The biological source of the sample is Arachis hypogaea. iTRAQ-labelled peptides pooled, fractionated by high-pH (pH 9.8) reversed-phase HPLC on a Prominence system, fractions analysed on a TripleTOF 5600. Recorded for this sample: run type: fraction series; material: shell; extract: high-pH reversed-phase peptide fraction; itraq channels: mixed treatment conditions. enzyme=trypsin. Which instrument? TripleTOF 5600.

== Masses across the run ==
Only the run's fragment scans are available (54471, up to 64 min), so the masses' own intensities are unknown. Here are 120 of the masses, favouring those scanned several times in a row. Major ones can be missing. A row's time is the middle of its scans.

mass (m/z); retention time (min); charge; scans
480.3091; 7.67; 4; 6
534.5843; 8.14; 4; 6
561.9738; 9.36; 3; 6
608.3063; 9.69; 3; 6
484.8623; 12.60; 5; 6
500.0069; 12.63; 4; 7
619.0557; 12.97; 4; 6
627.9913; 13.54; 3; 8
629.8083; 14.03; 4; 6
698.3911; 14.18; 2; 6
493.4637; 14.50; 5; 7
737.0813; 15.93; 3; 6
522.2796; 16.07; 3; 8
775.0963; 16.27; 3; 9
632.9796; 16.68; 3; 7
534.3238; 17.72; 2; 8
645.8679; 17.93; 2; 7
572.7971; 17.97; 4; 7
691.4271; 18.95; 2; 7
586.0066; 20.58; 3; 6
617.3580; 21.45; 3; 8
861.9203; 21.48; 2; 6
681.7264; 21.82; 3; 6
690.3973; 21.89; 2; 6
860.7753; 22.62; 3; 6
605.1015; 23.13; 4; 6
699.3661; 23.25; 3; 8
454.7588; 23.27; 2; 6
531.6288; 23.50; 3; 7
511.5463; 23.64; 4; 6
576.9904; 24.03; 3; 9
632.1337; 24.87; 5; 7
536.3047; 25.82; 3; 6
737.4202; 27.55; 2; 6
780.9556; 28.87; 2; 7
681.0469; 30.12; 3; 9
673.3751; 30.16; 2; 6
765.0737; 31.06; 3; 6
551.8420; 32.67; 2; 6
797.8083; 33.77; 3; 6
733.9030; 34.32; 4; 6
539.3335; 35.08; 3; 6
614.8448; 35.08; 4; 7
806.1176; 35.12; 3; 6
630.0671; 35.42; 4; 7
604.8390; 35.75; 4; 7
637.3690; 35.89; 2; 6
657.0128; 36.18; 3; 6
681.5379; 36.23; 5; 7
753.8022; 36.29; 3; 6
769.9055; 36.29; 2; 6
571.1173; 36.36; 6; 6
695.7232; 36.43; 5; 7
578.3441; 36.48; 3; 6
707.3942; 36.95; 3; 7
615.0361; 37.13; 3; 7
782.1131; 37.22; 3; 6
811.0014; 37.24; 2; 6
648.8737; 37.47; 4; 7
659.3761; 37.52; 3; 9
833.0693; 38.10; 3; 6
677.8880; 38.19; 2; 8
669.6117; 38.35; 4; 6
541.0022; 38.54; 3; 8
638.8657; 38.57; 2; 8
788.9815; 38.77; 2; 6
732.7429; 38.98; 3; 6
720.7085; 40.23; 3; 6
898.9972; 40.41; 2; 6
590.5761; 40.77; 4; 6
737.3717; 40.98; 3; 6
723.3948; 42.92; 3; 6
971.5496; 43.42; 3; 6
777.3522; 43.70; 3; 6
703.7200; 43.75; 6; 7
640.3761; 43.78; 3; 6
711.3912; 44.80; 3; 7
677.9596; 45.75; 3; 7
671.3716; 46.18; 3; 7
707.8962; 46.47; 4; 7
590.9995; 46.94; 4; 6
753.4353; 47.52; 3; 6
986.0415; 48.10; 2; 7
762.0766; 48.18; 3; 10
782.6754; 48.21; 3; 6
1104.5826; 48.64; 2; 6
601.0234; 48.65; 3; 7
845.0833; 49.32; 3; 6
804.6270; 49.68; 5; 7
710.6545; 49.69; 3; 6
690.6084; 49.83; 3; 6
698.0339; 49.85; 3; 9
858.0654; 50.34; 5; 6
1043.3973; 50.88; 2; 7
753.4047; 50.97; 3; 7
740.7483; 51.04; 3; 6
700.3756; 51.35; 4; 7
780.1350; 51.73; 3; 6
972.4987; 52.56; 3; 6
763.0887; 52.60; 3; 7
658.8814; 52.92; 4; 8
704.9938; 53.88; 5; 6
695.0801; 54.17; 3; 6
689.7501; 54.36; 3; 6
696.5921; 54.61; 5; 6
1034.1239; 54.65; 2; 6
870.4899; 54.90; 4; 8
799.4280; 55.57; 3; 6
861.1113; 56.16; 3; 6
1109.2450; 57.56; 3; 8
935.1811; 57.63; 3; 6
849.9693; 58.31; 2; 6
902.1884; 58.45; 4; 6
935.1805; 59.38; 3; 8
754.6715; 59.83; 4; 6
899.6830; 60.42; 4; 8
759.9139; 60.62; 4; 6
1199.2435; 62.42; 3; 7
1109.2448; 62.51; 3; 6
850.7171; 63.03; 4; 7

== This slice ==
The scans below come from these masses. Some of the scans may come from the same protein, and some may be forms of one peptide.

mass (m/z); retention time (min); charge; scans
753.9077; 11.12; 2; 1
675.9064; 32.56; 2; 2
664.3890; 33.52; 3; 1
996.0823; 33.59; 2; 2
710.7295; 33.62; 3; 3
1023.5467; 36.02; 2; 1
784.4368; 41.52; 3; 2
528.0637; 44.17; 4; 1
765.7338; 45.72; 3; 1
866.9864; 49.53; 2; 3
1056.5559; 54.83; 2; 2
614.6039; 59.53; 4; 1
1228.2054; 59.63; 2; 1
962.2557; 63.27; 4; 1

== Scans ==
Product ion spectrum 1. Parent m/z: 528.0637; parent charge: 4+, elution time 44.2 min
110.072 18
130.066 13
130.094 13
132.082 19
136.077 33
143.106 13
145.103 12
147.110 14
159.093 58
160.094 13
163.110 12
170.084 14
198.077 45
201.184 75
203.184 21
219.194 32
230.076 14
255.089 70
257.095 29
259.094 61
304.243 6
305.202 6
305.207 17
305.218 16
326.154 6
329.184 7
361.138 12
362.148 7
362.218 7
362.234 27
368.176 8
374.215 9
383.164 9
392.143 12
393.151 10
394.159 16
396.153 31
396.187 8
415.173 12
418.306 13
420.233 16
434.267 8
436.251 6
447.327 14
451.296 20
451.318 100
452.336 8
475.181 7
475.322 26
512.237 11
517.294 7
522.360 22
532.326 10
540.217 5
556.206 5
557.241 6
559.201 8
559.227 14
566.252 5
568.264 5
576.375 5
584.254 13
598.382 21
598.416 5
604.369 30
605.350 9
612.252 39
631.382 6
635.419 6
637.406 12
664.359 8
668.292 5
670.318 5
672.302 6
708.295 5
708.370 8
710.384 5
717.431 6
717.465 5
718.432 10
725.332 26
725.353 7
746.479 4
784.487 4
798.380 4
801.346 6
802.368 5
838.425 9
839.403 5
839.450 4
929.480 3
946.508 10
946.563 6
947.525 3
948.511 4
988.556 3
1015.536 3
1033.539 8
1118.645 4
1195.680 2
Best match: (itraq8)-GLELNDSIQSLLAK(itraq8)
Confidence in the match: firm, 99%
From: VHS domain-containing protein (Ahy_B04g071339, A0A444ZKI5)
Peak identities:
| m/z | ion |
|---|---|
| 362.234 | b1 |
| 447.327 | a2 |
| 451.318 | y1 |
| 475.322 | b2 |
| 522.360 | y2 |
| 576.375 | a3 |
| 604.369 | b3 |
| 717.431 | b4 |
| 929.480 | b6-NH3 |
| 946.508 | b6 |
| 1015.536 | b7-H2O |
| 1033.539 | b7 |

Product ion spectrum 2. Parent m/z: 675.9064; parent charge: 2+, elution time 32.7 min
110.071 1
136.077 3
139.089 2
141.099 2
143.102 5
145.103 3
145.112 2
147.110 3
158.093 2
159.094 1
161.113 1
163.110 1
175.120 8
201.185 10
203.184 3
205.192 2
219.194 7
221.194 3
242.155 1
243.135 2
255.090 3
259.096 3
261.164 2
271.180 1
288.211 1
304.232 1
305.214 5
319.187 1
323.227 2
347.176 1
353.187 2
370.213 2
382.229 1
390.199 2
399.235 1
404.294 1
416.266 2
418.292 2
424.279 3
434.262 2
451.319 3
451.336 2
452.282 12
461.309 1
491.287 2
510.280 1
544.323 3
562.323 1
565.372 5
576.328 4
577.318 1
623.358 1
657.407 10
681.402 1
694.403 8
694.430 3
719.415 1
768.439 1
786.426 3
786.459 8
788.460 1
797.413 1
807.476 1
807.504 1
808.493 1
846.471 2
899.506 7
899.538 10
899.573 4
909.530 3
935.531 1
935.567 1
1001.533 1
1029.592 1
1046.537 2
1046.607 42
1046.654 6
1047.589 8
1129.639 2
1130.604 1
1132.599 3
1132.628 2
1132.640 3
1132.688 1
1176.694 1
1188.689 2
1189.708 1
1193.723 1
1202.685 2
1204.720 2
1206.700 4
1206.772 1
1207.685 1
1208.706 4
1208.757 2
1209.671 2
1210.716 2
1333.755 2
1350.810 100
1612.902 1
Best match: (itraq8)-FLEIQQLR
Confidence in the match: firm, 99%
From: Large ribosomal subunit protein uL1c (Ahy_B03g067465, A0A445A701)
Peak identities:
| m/z | ion |
|---|---|
| 158.093 | y1-NH3 |
| 175.120 | y1 |
| 271.180 | y2-NH3 |
| 305.214 | cleaved tag |
| 399.235 | y3-NH3 |
| 416.266 | y3 |
| 424.279 | a1 |
| 452.282 | b1 |
| 544.323 | y4 |
| 565.372 | b2 |
| 657.407 | y5 |
| 694.403 | b3 |
| 768.439 | y6-H2O |
| 786.459 | y6 |
| 807.504 | b4 |
| 899.538 | y7 |
| 935.567 | b5 |
| 1046.607 | b6-NH3 |
| 1176.694 | b7 |
| 1350.810 | precursor |

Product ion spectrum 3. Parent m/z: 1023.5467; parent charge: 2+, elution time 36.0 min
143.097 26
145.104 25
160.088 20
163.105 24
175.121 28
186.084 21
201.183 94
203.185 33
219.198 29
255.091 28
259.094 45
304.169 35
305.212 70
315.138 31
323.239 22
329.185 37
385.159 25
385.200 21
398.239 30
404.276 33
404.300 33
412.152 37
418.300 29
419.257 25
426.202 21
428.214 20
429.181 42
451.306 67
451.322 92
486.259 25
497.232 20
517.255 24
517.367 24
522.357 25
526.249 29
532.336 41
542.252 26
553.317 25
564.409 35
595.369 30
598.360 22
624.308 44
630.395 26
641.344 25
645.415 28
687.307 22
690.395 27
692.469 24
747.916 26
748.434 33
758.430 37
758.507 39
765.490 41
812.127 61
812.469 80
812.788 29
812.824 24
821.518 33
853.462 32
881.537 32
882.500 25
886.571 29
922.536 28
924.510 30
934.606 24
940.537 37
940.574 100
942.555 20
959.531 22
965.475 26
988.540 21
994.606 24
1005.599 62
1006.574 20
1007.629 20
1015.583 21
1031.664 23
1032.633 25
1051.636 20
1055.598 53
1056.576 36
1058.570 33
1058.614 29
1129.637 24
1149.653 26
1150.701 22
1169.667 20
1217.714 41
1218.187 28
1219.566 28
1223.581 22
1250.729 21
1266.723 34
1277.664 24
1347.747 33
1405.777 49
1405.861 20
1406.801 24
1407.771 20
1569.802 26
Best match: NAGADLVGGEDLIEQIK(itraq8)
Confidence in the match: good, 85%
Not ruled out: another sequence or form (speculative, 15%)
From: Large ribosomal subunit protein uL1c (Ahy_B03g067465, A0A445A701)
Peak identities:
| m/z | ion |
|---|---|
| 186.084 | b2 |
| 412.152 | b5-NH3 |
| 429.181 | b5 |
| 451.322 | y1 |
| 542.252 | b6 |
| 564.409 | y2 |
| 624.308 | b7-NH3 |
| 641.344 | b7 |
| 692.469 | y3 |
| 821.518 | y4 |
| 934.606 | y5 |
| 1405.777 | y10 |

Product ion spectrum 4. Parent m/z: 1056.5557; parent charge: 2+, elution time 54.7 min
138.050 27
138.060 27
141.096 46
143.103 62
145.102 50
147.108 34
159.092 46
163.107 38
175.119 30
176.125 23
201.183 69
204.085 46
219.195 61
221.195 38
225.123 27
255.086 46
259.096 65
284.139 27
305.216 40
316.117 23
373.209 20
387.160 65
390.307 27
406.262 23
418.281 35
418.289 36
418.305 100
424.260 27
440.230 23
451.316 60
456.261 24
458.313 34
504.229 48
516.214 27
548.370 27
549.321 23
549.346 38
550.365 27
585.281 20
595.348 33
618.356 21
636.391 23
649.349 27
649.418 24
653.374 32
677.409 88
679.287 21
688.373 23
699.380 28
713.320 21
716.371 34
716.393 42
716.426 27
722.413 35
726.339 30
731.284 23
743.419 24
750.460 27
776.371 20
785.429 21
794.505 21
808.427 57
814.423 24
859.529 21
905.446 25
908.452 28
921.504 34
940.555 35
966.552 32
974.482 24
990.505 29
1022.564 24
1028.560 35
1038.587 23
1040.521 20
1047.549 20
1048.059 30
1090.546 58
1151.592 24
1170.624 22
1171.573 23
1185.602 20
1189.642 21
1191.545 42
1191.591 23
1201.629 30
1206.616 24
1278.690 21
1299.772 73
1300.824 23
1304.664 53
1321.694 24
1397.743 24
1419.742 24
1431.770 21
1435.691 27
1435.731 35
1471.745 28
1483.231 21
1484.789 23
Best match: (itraq8)-LMQMLTTTGDEELLGR
Confidence in the match: firm, 99%
From: VHS domain-containing protein (Ahy_B04g071339, A0A444ZKI5)
Peak identities:
| m/z | ion |
|---|---|
| 175.119 | y1 |
| 390.307 | a1 |
| 418.289 | b1 |
| 458.313 | y4 |
| 549.346 | b2 |
| 699.380 | y6-NH3 |
| 716.393 | y6 |
| 808.427 | b4 |
| 921.504 | b5 |
| 1022.564 | b6 |
| 1047.549 | precursor-H2O 2+ |
| 1048.059 | precursor-NH3 2+ |
| 1090.546 | y10 |
| 1191.591 | y11 |
| 1304.664 | y12 |
| 1435.691 | y13 |

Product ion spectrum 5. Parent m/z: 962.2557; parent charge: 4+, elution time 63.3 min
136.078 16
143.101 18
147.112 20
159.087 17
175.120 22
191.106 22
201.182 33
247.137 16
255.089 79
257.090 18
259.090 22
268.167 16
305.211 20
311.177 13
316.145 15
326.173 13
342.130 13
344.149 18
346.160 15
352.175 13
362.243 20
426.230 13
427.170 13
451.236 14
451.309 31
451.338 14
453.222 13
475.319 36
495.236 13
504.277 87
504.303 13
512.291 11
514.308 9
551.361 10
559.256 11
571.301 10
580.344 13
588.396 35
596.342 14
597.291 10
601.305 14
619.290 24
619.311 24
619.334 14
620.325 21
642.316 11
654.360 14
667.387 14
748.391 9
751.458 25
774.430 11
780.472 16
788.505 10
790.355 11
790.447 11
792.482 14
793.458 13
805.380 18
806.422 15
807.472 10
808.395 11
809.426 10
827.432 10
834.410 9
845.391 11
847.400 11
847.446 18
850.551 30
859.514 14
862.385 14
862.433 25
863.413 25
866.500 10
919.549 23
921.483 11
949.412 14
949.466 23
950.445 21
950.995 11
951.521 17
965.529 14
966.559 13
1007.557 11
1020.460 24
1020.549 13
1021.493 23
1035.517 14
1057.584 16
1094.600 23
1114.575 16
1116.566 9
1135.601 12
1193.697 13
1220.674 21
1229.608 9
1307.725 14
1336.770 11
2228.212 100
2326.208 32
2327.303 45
Best match: (itraq8)-GILYVDEVNLLDDHLVDVLLDSAASGWN(deam)TVER
Confidence in the match: good, 90%
From: Mg-protoporphyrin IX chelatase (Ahy_A03g011472, A0A445DQT9)
Peak identities:
| m/z | ion |
|---|---|
| 136.078 | imm(Y) |
| 175.120 | y1 |
| 305.211 | cleaved tag |
| 475.319 | b2 |
| 504.277 | y4 |
| 588.396 | b3 |
| 601.305 | y5-H2O |
| 619.311 | y5 |
| 751.458 | b4 |
| 805.380 | y6 |
| 845.391 | y7-NH3 |
| 950.995 | b14 2+ |
| 1007.557 | b15 2+ |
| 1020.460 | y9 |
| 1094.600 | b7 |
| 1114.575 | b17 2+ |
| 1220.674 | b19 2+ |
| 1307.725 | b9 |
| 2228.212 | b17 |

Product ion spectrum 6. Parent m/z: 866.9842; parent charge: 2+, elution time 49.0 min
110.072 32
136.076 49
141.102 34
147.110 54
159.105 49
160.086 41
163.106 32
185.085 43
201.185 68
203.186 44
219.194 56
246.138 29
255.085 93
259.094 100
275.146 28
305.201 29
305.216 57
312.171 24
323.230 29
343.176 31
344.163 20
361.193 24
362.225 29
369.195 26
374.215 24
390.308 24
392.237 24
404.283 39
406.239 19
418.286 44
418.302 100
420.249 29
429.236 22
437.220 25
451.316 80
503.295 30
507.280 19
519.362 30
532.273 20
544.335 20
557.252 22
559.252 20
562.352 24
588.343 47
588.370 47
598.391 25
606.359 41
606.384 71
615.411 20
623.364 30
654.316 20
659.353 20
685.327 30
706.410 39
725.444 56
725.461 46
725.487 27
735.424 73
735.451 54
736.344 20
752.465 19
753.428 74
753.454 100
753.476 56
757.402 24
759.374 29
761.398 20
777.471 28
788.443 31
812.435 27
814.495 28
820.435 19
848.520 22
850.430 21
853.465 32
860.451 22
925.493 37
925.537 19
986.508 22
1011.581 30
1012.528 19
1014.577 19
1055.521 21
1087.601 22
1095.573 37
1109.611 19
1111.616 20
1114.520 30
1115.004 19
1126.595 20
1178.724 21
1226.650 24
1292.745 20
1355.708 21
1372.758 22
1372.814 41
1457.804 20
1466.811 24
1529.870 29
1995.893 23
Best match: not identified

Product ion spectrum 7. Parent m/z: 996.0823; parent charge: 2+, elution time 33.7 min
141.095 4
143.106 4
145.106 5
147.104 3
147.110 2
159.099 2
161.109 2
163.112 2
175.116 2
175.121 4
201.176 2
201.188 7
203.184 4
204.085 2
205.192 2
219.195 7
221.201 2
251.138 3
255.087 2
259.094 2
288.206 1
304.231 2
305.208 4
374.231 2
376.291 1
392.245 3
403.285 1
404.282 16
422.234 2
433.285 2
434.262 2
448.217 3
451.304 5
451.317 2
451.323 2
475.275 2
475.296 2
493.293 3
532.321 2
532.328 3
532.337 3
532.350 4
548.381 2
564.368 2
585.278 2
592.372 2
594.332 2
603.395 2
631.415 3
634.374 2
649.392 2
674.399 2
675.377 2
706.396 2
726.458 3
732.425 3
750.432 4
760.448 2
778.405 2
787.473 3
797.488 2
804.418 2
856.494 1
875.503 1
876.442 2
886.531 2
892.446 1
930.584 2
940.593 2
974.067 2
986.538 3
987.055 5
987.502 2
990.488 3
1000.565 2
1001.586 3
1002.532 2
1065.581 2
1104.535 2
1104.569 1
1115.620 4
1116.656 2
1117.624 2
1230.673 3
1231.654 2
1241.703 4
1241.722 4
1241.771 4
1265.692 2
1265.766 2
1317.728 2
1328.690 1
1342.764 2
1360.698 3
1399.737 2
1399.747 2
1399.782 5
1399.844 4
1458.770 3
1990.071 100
Best match: (itraq8)-STVGTPAYIAPEVLLR
Confidence in the match: good, 90%
From: non-specific serine/threonine protein kinase (Ahy_A10g046810, A0A445B0Q4)
Peak identities:
| m/z | ion |
|---|---|
| 175.121 | y1 |
| 288.206 | y2 |
| 392.245 | b1 |
| 475.275 | b2-H2O |
| 493.293 | b2 |
| 564.368 | a3 |
| 592.372 | b3 |
| 649.392 | b4 |
| 726.458 | y6 |
| 732.425 | b5-H2O |
| 750.432 | b5 |
| 797.488 | y7 |
| 987.055 | precursor-H2O 2+ |
| 1241.722 | y11 |
| 1265.692 | b10 |
| 1342.764 | y12 |
| 1399.782 | y13 |

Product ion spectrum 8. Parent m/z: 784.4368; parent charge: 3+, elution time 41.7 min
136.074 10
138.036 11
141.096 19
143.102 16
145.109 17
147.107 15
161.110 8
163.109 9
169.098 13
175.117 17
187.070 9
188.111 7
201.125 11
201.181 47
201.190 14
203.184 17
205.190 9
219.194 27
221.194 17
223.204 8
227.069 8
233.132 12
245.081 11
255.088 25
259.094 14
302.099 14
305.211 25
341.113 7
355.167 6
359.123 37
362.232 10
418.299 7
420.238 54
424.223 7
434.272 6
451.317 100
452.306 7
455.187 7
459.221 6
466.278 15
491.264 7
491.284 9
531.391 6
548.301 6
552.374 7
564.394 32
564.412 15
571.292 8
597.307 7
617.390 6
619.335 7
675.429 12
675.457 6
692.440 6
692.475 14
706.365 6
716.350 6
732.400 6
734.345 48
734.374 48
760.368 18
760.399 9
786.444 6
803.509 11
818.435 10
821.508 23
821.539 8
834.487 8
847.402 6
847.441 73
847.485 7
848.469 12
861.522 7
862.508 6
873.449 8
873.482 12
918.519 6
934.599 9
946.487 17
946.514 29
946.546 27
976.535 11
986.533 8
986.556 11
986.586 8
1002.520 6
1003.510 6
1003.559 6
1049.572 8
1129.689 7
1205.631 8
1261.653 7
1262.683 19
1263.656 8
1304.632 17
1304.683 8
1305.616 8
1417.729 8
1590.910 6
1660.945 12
Compared with scan 3, this peptide measures about 305.21 Da heavier. The peaks in common include that scan's y1, y4 and y5. Shifted by that mass: that scan's b2 to 491.284, b5 to 734.374.
Best match: (itraq8)-N(deam)AGADLVGGEDLIEQIK(itraq8)
Confidence in the match: firm, 99%
From: Large ribosomal subunit protein uL1c (Ahy_B03g067465, A0A445A701)
Peak identities:
| m/z | ion |
|---|---|
| 302.099 | int. GED |
| 305.211 | cleaved tag |
| 359.123 | int. GGED |
| 420.238 | b1 |
| 451.317 | y1 |
| 491.284 | b2 |
| 548.301 | b3 |
| 564.394 | y2 |
| 619.335 | b4 |
| 675.429 | y3-NH3 |
| 706.365 | a5 |
| 716.350 | b5-H2O |
| 734.374 | b5 |
| 821.508 | y4 |
| 847.441 | b6 |
| 918.519 | a7 |
| 934.599 | y5 |
| 946.514 | b7 |
| 1304.632 | b11 |
| 1417.729 | b12 |

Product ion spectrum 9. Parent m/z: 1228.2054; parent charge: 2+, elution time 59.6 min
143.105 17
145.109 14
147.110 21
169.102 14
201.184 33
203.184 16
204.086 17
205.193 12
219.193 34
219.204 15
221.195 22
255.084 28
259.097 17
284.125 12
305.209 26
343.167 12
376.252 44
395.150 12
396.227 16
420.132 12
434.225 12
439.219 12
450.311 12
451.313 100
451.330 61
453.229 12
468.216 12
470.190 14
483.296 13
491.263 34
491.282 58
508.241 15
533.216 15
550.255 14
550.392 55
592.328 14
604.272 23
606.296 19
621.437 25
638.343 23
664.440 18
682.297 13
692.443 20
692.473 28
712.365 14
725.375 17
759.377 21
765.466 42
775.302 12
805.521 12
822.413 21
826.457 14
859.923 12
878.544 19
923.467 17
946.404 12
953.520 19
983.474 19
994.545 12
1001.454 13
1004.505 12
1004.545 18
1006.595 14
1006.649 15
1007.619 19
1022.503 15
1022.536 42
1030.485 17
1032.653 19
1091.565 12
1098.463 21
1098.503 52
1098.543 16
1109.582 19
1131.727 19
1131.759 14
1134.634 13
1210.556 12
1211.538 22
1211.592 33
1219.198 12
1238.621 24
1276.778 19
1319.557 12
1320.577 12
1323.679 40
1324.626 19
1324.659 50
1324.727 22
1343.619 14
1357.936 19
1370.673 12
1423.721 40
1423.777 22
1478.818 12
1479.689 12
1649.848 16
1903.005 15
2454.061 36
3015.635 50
Best match: (itraq8)-ADFSEEDLLVNLLAAVK(itraq8)
Confidence in the match: firm, 99%
From: Large ribosomal subunit protein uL1c (Ahy_B03g067465, A0A445A701)
Peak identities:
| m/z | ion |
|---|---|
| 376.252 | b1 |
| 451.313 | y1 |
| 491.282 | b2 |
| 550.392 | y2 |
| 638.343 | b3 |
| 692.473 | y4 |
| 725.375 | b4 |
| 983.474 | b6 |
| 1032.653 | y7 |
| 1098.503 | b7 |
| 1131.727 | y8 |
| 1211.592 | b8 |
| 1219.198 | precursor-H2O 2+ |
| 1324.659 | b9 |
| 1423.721 | b10 |

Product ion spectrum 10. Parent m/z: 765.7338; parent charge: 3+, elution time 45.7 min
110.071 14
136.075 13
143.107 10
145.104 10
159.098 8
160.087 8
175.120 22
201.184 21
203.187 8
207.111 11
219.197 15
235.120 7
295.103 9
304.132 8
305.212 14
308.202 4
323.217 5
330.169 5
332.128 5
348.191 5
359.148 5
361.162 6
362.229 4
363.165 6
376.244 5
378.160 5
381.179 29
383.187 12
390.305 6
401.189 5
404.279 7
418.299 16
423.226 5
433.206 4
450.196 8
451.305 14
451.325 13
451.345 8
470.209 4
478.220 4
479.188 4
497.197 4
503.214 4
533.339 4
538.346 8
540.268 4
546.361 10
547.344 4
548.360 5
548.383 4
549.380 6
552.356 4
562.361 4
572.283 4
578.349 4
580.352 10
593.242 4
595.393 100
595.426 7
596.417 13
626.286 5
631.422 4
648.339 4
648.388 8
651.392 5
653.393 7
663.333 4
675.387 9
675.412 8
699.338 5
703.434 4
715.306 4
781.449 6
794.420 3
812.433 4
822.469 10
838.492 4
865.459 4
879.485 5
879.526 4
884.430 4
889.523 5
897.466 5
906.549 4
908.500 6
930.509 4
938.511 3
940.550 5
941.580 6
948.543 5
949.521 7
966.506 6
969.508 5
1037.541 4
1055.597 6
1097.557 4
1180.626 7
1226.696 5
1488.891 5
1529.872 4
Best match: (itraq8)-LQEFGSMTQMQDPPLLR
Confidence in the match: firm, 99%
From: SEC7 domain-containing protein (Ahy_B04g071711, A0A444ZLF4)
Peak identities:
| m/z | ion |
|---|---|
| 175.120 | y1 |
| 305.212 | cleaved tag |
| 390.305 | a1 |
| 418.299 | b1 |
| 423.226 | int. DPPL |
| 546.361 | b2 |
| 595.393 | y5 |
| 675.387 | b3 |
| 822.469 | b4 |
| 838.492 | y7 |
| 879.485 | b5 |
| 966.506 | b6 |
| 969.508 | y8 |
| 1097.557 | b7 |
| 1180.626 | y10-H2O |

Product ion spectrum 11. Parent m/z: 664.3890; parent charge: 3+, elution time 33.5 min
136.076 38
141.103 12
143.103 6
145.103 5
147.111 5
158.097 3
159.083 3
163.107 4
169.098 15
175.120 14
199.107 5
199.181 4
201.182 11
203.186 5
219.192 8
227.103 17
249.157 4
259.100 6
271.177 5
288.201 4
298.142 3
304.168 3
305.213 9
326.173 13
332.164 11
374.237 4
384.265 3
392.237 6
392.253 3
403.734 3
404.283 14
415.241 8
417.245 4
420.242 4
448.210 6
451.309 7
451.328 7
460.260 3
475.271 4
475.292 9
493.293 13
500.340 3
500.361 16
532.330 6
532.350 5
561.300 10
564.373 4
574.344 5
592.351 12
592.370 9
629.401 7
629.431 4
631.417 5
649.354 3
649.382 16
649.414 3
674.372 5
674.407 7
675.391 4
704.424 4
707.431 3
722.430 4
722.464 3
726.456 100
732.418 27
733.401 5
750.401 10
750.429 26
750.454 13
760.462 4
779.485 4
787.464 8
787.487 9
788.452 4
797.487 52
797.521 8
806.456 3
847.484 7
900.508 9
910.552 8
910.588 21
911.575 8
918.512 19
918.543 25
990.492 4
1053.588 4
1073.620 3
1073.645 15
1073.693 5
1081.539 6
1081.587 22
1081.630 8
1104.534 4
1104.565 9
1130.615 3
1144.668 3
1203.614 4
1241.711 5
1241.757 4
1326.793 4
The same neutral mass as scan 7, in a different charge state and at about the same time. Shared peaks include scan 7's b3, b4, b5, y1, y2, y6, y7 and y11.
Best match: (itraq8)-STVGTPAYIAPEVLLR
Confidence in the match: firm, 99%
From: non-specific serine/threonine protein kinase (Ahy_A10g046810, A0A445B0Q4)
Peak identities:
| m/z | ion |
|---|---|
| 136.076 | imm(Y) |
| 141.103 | int. PA-CO |
| 169.098 | int. PA |
| 175.120 | y1 |
| 199.107 | int. TP |
| 227.103 | int. PE |
| 271.177 | y2-NH3 |
| 288.201 | y2 |
| 298.142 | int. APE |
| 305.213 | cleaved tag |
| 326.173 | int. PEV |
| 332.164 | int. PAY |
| 384.265 | y3-NH3 |
| 392.237 | b1 |
| 493.293 | b2 |
| 500.361 | y4 |
| 564.373 | a3 |
| 574.344 | b3-H2O |
| 592.370 | b3 |
| 629.401 | y5 |
| 649.382 | b4 |
| 726.456 | y6 |
| 732.418 | b5-H2O |
| 750.429 | b5 |
| 779.485 | y7-H2O |
| 797.487 | y7 |
| 847.484 | b6 |
| 900.508 | b7-H2O |
| 910.588 | y8 |
| 918.512 | b7 |
| 1053.588 | a8 |
| 1073.645 | y9 |
| 1081.587 | b8 |
| 1144.668 | y10 |
| 1241.711 | y11 |

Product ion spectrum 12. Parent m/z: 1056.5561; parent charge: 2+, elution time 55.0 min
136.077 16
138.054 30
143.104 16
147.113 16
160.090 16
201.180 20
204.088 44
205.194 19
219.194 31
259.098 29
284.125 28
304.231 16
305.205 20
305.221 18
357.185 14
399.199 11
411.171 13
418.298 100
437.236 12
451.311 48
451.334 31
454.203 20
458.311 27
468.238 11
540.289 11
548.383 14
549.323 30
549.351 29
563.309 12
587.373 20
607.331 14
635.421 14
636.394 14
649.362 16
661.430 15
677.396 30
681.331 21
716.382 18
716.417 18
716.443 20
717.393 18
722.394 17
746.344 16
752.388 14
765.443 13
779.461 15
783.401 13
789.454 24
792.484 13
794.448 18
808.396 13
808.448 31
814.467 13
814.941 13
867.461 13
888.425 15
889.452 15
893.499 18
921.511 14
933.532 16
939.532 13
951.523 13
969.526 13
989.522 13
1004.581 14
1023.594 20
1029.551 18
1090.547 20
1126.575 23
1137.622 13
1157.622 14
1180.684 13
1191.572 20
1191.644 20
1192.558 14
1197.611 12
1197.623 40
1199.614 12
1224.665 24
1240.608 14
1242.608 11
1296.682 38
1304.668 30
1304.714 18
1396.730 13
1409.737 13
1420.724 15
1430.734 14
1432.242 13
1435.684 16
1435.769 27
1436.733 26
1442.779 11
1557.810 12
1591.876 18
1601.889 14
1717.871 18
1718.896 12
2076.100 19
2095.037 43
Same precursor as scan 4 and at about the same time. Shared peaks include that scan's b1, b5, y4, y6, y10, y11, y12 and y13.
Best match: (itraq8)-LMQMLTTTGDEELLGR
Confidence in the match: firm, 99%
From: VHS domain-containing protein (Ahy_B04g071339, A0A444ZKI5)
Peak identities:
| m/z | ion |
|---|---|
| 418.298 | b1 |
| 458.311 | y4 |
| 677.396 | b3 |
| 716.382 | y6 |
| 808.448 | b4 |
| 888.425 | y8 |
| 921.511 | b5 |
| 1090.547 | y10 |
| 1191.572 | y11 |
| 1224.665 | b8 |
| 1304.668 | y12 |
| 1396.730 | b10 |
| 1435.684 | y13 |

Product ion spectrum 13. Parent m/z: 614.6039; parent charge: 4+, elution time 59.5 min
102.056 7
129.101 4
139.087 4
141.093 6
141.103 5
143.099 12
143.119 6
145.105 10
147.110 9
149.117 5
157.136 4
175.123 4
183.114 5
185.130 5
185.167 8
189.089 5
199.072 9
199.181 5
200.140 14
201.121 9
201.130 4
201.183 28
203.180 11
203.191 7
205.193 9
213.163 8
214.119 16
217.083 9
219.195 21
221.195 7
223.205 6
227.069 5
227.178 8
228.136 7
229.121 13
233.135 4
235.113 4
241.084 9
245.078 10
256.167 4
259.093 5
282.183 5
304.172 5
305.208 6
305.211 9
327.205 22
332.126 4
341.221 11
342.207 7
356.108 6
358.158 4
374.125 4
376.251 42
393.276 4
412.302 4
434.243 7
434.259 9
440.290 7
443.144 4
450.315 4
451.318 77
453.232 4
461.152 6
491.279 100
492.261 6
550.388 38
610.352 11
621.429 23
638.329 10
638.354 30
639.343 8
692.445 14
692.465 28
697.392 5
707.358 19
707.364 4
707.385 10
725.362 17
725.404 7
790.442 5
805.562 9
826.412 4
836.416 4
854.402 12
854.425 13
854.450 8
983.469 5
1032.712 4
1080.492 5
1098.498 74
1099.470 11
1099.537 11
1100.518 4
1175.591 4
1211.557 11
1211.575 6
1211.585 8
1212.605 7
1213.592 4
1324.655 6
Same neutral mass as scan 9, in a different charge state and at about the same time. The peaks in common include that scan's b3, b6, b7, b8, b9, y1, y2 and y4.
Best match: (itraq8)-ADFSEEDLLVNLLAAVK(itraq8)
Confidence in the match: firm, 99%
From: Large ribosomal subunit protein uL1c (Ahy_B03g067465, A0A445A701)
Peak identities:
| m/z | ion |
|---|---|
| 102.056 | imm(E) |
| 157.136 | int. LA-CO |
| 185.130 | int. LA |
| 185.167 | int. LV-CO |
| 189.089 | int. SE-CO |
| 199.072 | int. SE-H2O |
| 199.181 | int. LL-CO |
| 200.140 | int. NL-CO |
| 213.163 | int. LV |
| 214.119 | int. VN |
| 217.083 | int. SE |
| 227.069 | int. ED-H2O |
| 227.178 | int. LL |
| 228.136 | int. NL |
| 229.121 | int. DL |
| 241.084 | int. EE-H2O |
| 245.078 | int. ED |
| 256.167 | int. LAA |
| 259.093 | int. EE |
| 327.205 | int. LVN |
| 341.221 | int. NLL |
| 342.207 | int. DLL |
| 376.251 | b1 |
| 440.290 | int. LLVN |
| 451.318 | y1 |
| 461.152 | int. SEED |
| 491.279 | b2 |
| 550.388 | y2 |
| 610.352 | precursor-NH3 4+ |
| 621.429 | y3 |
| 638.354 | b3 |
| 692.465 | y4 |
| 707.364 | b4-H2O |
| 805.562 | y5 |
| 836.416 | b5-H2O |
| 854.425 | b5 |
| 983.469 | b6 |
| 1080.492 | b7-H2O |
| 1098.498 | b7 |
| 1211.575 | b8 |
| 1324.655 | b9 |

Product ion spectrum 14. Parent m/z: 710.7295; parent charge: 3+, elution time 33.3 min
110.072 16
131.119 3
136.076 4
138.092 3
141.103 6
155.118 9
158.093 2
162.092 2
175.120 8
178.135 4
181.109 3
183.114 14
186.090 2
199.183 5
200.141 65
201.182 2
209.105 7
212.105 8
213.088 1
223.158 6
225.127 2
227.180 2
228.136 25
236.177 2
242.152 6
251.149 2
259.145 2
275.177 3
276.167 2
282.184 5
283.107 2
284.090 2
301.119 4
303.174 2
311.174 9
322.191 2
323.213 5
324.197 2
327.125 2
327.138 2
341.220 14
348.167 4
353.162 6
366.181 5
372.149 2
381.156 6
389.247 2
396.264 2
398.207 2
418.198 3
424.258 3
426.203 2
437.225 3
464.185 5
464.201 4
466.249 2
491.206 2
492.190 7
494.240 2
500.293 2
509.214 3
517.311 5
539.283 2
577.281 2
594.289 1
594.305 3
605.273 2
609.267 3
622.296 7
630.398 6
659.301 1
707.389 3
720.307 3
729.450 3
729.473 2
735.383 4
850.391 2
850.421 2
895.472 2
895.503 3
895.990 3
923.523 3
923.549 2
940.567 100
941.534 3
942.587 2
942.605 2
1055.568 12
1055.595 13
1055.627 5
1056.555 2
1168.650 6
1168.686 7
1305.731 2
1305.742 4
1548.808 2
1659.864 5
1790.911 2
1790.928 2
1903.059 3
Best match: no confident match

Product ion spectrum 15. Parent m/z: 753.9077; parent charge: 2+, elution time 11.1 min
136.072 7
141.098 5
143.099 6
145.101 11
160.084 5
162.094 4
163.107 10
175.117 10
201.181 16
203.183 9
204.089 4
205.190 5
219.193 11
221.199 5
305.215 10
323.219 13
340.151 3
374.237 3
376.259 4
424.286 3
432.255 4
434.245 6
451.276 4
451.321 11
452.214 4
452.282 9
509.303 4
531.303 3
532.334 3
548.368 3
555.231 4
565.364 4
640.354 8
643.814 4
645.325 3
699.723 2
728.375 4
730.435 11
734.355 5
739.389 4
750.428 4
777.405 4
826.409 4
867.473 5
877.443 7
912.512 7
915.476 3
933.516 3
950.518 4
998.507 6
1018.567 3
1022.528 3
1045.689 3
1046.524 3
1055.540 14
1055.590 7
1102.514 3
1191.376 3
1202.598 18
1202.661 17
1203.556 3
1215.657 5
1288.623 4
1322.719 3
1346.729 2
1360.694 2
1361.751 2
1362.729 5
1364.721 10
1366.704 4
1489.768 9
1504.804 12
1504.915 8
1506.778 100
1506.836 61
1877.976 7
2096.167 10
Best match: (itraq8)-FGMHAQVGTVR
Confidence in the match: good, 90%
From: Mg-protoporphyrin IX chelatase (Ahy_A03g011472, A0A445DQT9)
Peak identities:
| m/z | ion |
|---|---|
| 175.117 | y1 |
| 305.215 | cleaved tag |
| 424.286 | a1 |
| 432.255 | y4 |
| 434.245 | y8 2+ |
| 452.282 | b1 |
| 509.303 | b2 |
| 640.354 | b3 |
| 730.435 | y7 |
| 777.405 | b4 |
| 867.473 | y8 |
| 998.507 | y9 |
| 1055.540 | y10 |

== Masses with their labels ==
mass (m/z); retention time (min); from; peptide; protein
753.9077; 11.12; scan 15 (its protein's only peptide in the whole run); (itraq8)-FGMHAQVGTVR; Mg-protoporphyrin IX chelatase (A0A445DQT9) (rests on one peptide)
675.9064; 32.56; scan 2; (itraq8)-FLEIQQLR; Large ribosomal subunit protein uL1c (A0A445A701)
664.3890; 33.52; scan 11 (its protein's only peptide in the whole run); (itraq8)-STVGTPAYIAPEVLLR; non-specific serine/threonine protein kinase (A0A445B0Q4) (rests on one peptide)
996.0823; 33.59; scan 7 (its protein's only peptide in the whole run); (itraq8)-STVGTPAYIAPEVLLR; non-specific serine/threonine protein kinase (A0A445B0Q4) (rests on one peptide)
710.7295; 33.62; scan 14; unlabelled; -
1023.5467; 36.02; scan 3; NAGADLVGGEDLIEQIK(itraq8); Large ribosomal subunit protein uL1c (A0A445A701)
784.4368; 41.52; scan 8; (itraq8)-N(deam)AGADLVGGEDLIEQIK(itraq8); Large ribosomal subunit protein uL1c (A0A445A701)
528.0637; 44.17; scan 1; (itraq8)-GLELNDSIQSLLAK(itraq8); VHS domain-containing protein (A0A444ZKI5)
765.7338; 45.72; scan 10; (itraq8)-LQEFGSMTQMQDPPLLR; SEC7 domain-containing protein (A0A444ZLF4)
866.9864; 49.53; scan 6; unlabelled; -
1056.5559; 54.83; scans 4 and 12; (itraq8)-LMQMLTTTGDEELLGR; VHS domain-containing protein (A0A444ZKI5)
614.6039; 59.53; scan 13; (itraq8)-ADFSEEDLLVNLLAAVK(itraq8); Large ribosomal subunit protein uL1c (A0A445A701)
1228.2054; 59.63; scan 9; (itraq8)-ADFSEEDLLVNLLAAVK(itraq8); Large ribosomal subunit protein uL1c (A0A445A701)
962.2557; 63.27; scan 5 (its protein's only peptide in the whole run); (itraq8)-GILYVDEVNLLDDHLVDVLLDSAASGWN(deam)TVER; Mg-protoporphyrin IX chelatase (A0A445DQT9) (rests on one peptide)

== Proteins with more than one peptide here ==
- Scans 1, 4 and 12: 2 peptides of VHS domain-containing protein (Ahy_B04g071339, A0A444ZKI5). These scans cover residues 258-287 of its 762 residues.
- Scans 2, 3, 8, 9 and 13: 3 peptides of Large ribosomal subunit protein uL1c (Ahy_B03g067465, A0A445A701). These scans cover residues 128-135, 209-225 and 298-314 of its 925 residues.
- Scans 5 and 15: 2 peptides of Mg-protoporphyrin IX chelatase (Ahy_A03g011472, A0A445DQT9). These scans cover residues 574-605 and 637-647 of its 778 residues.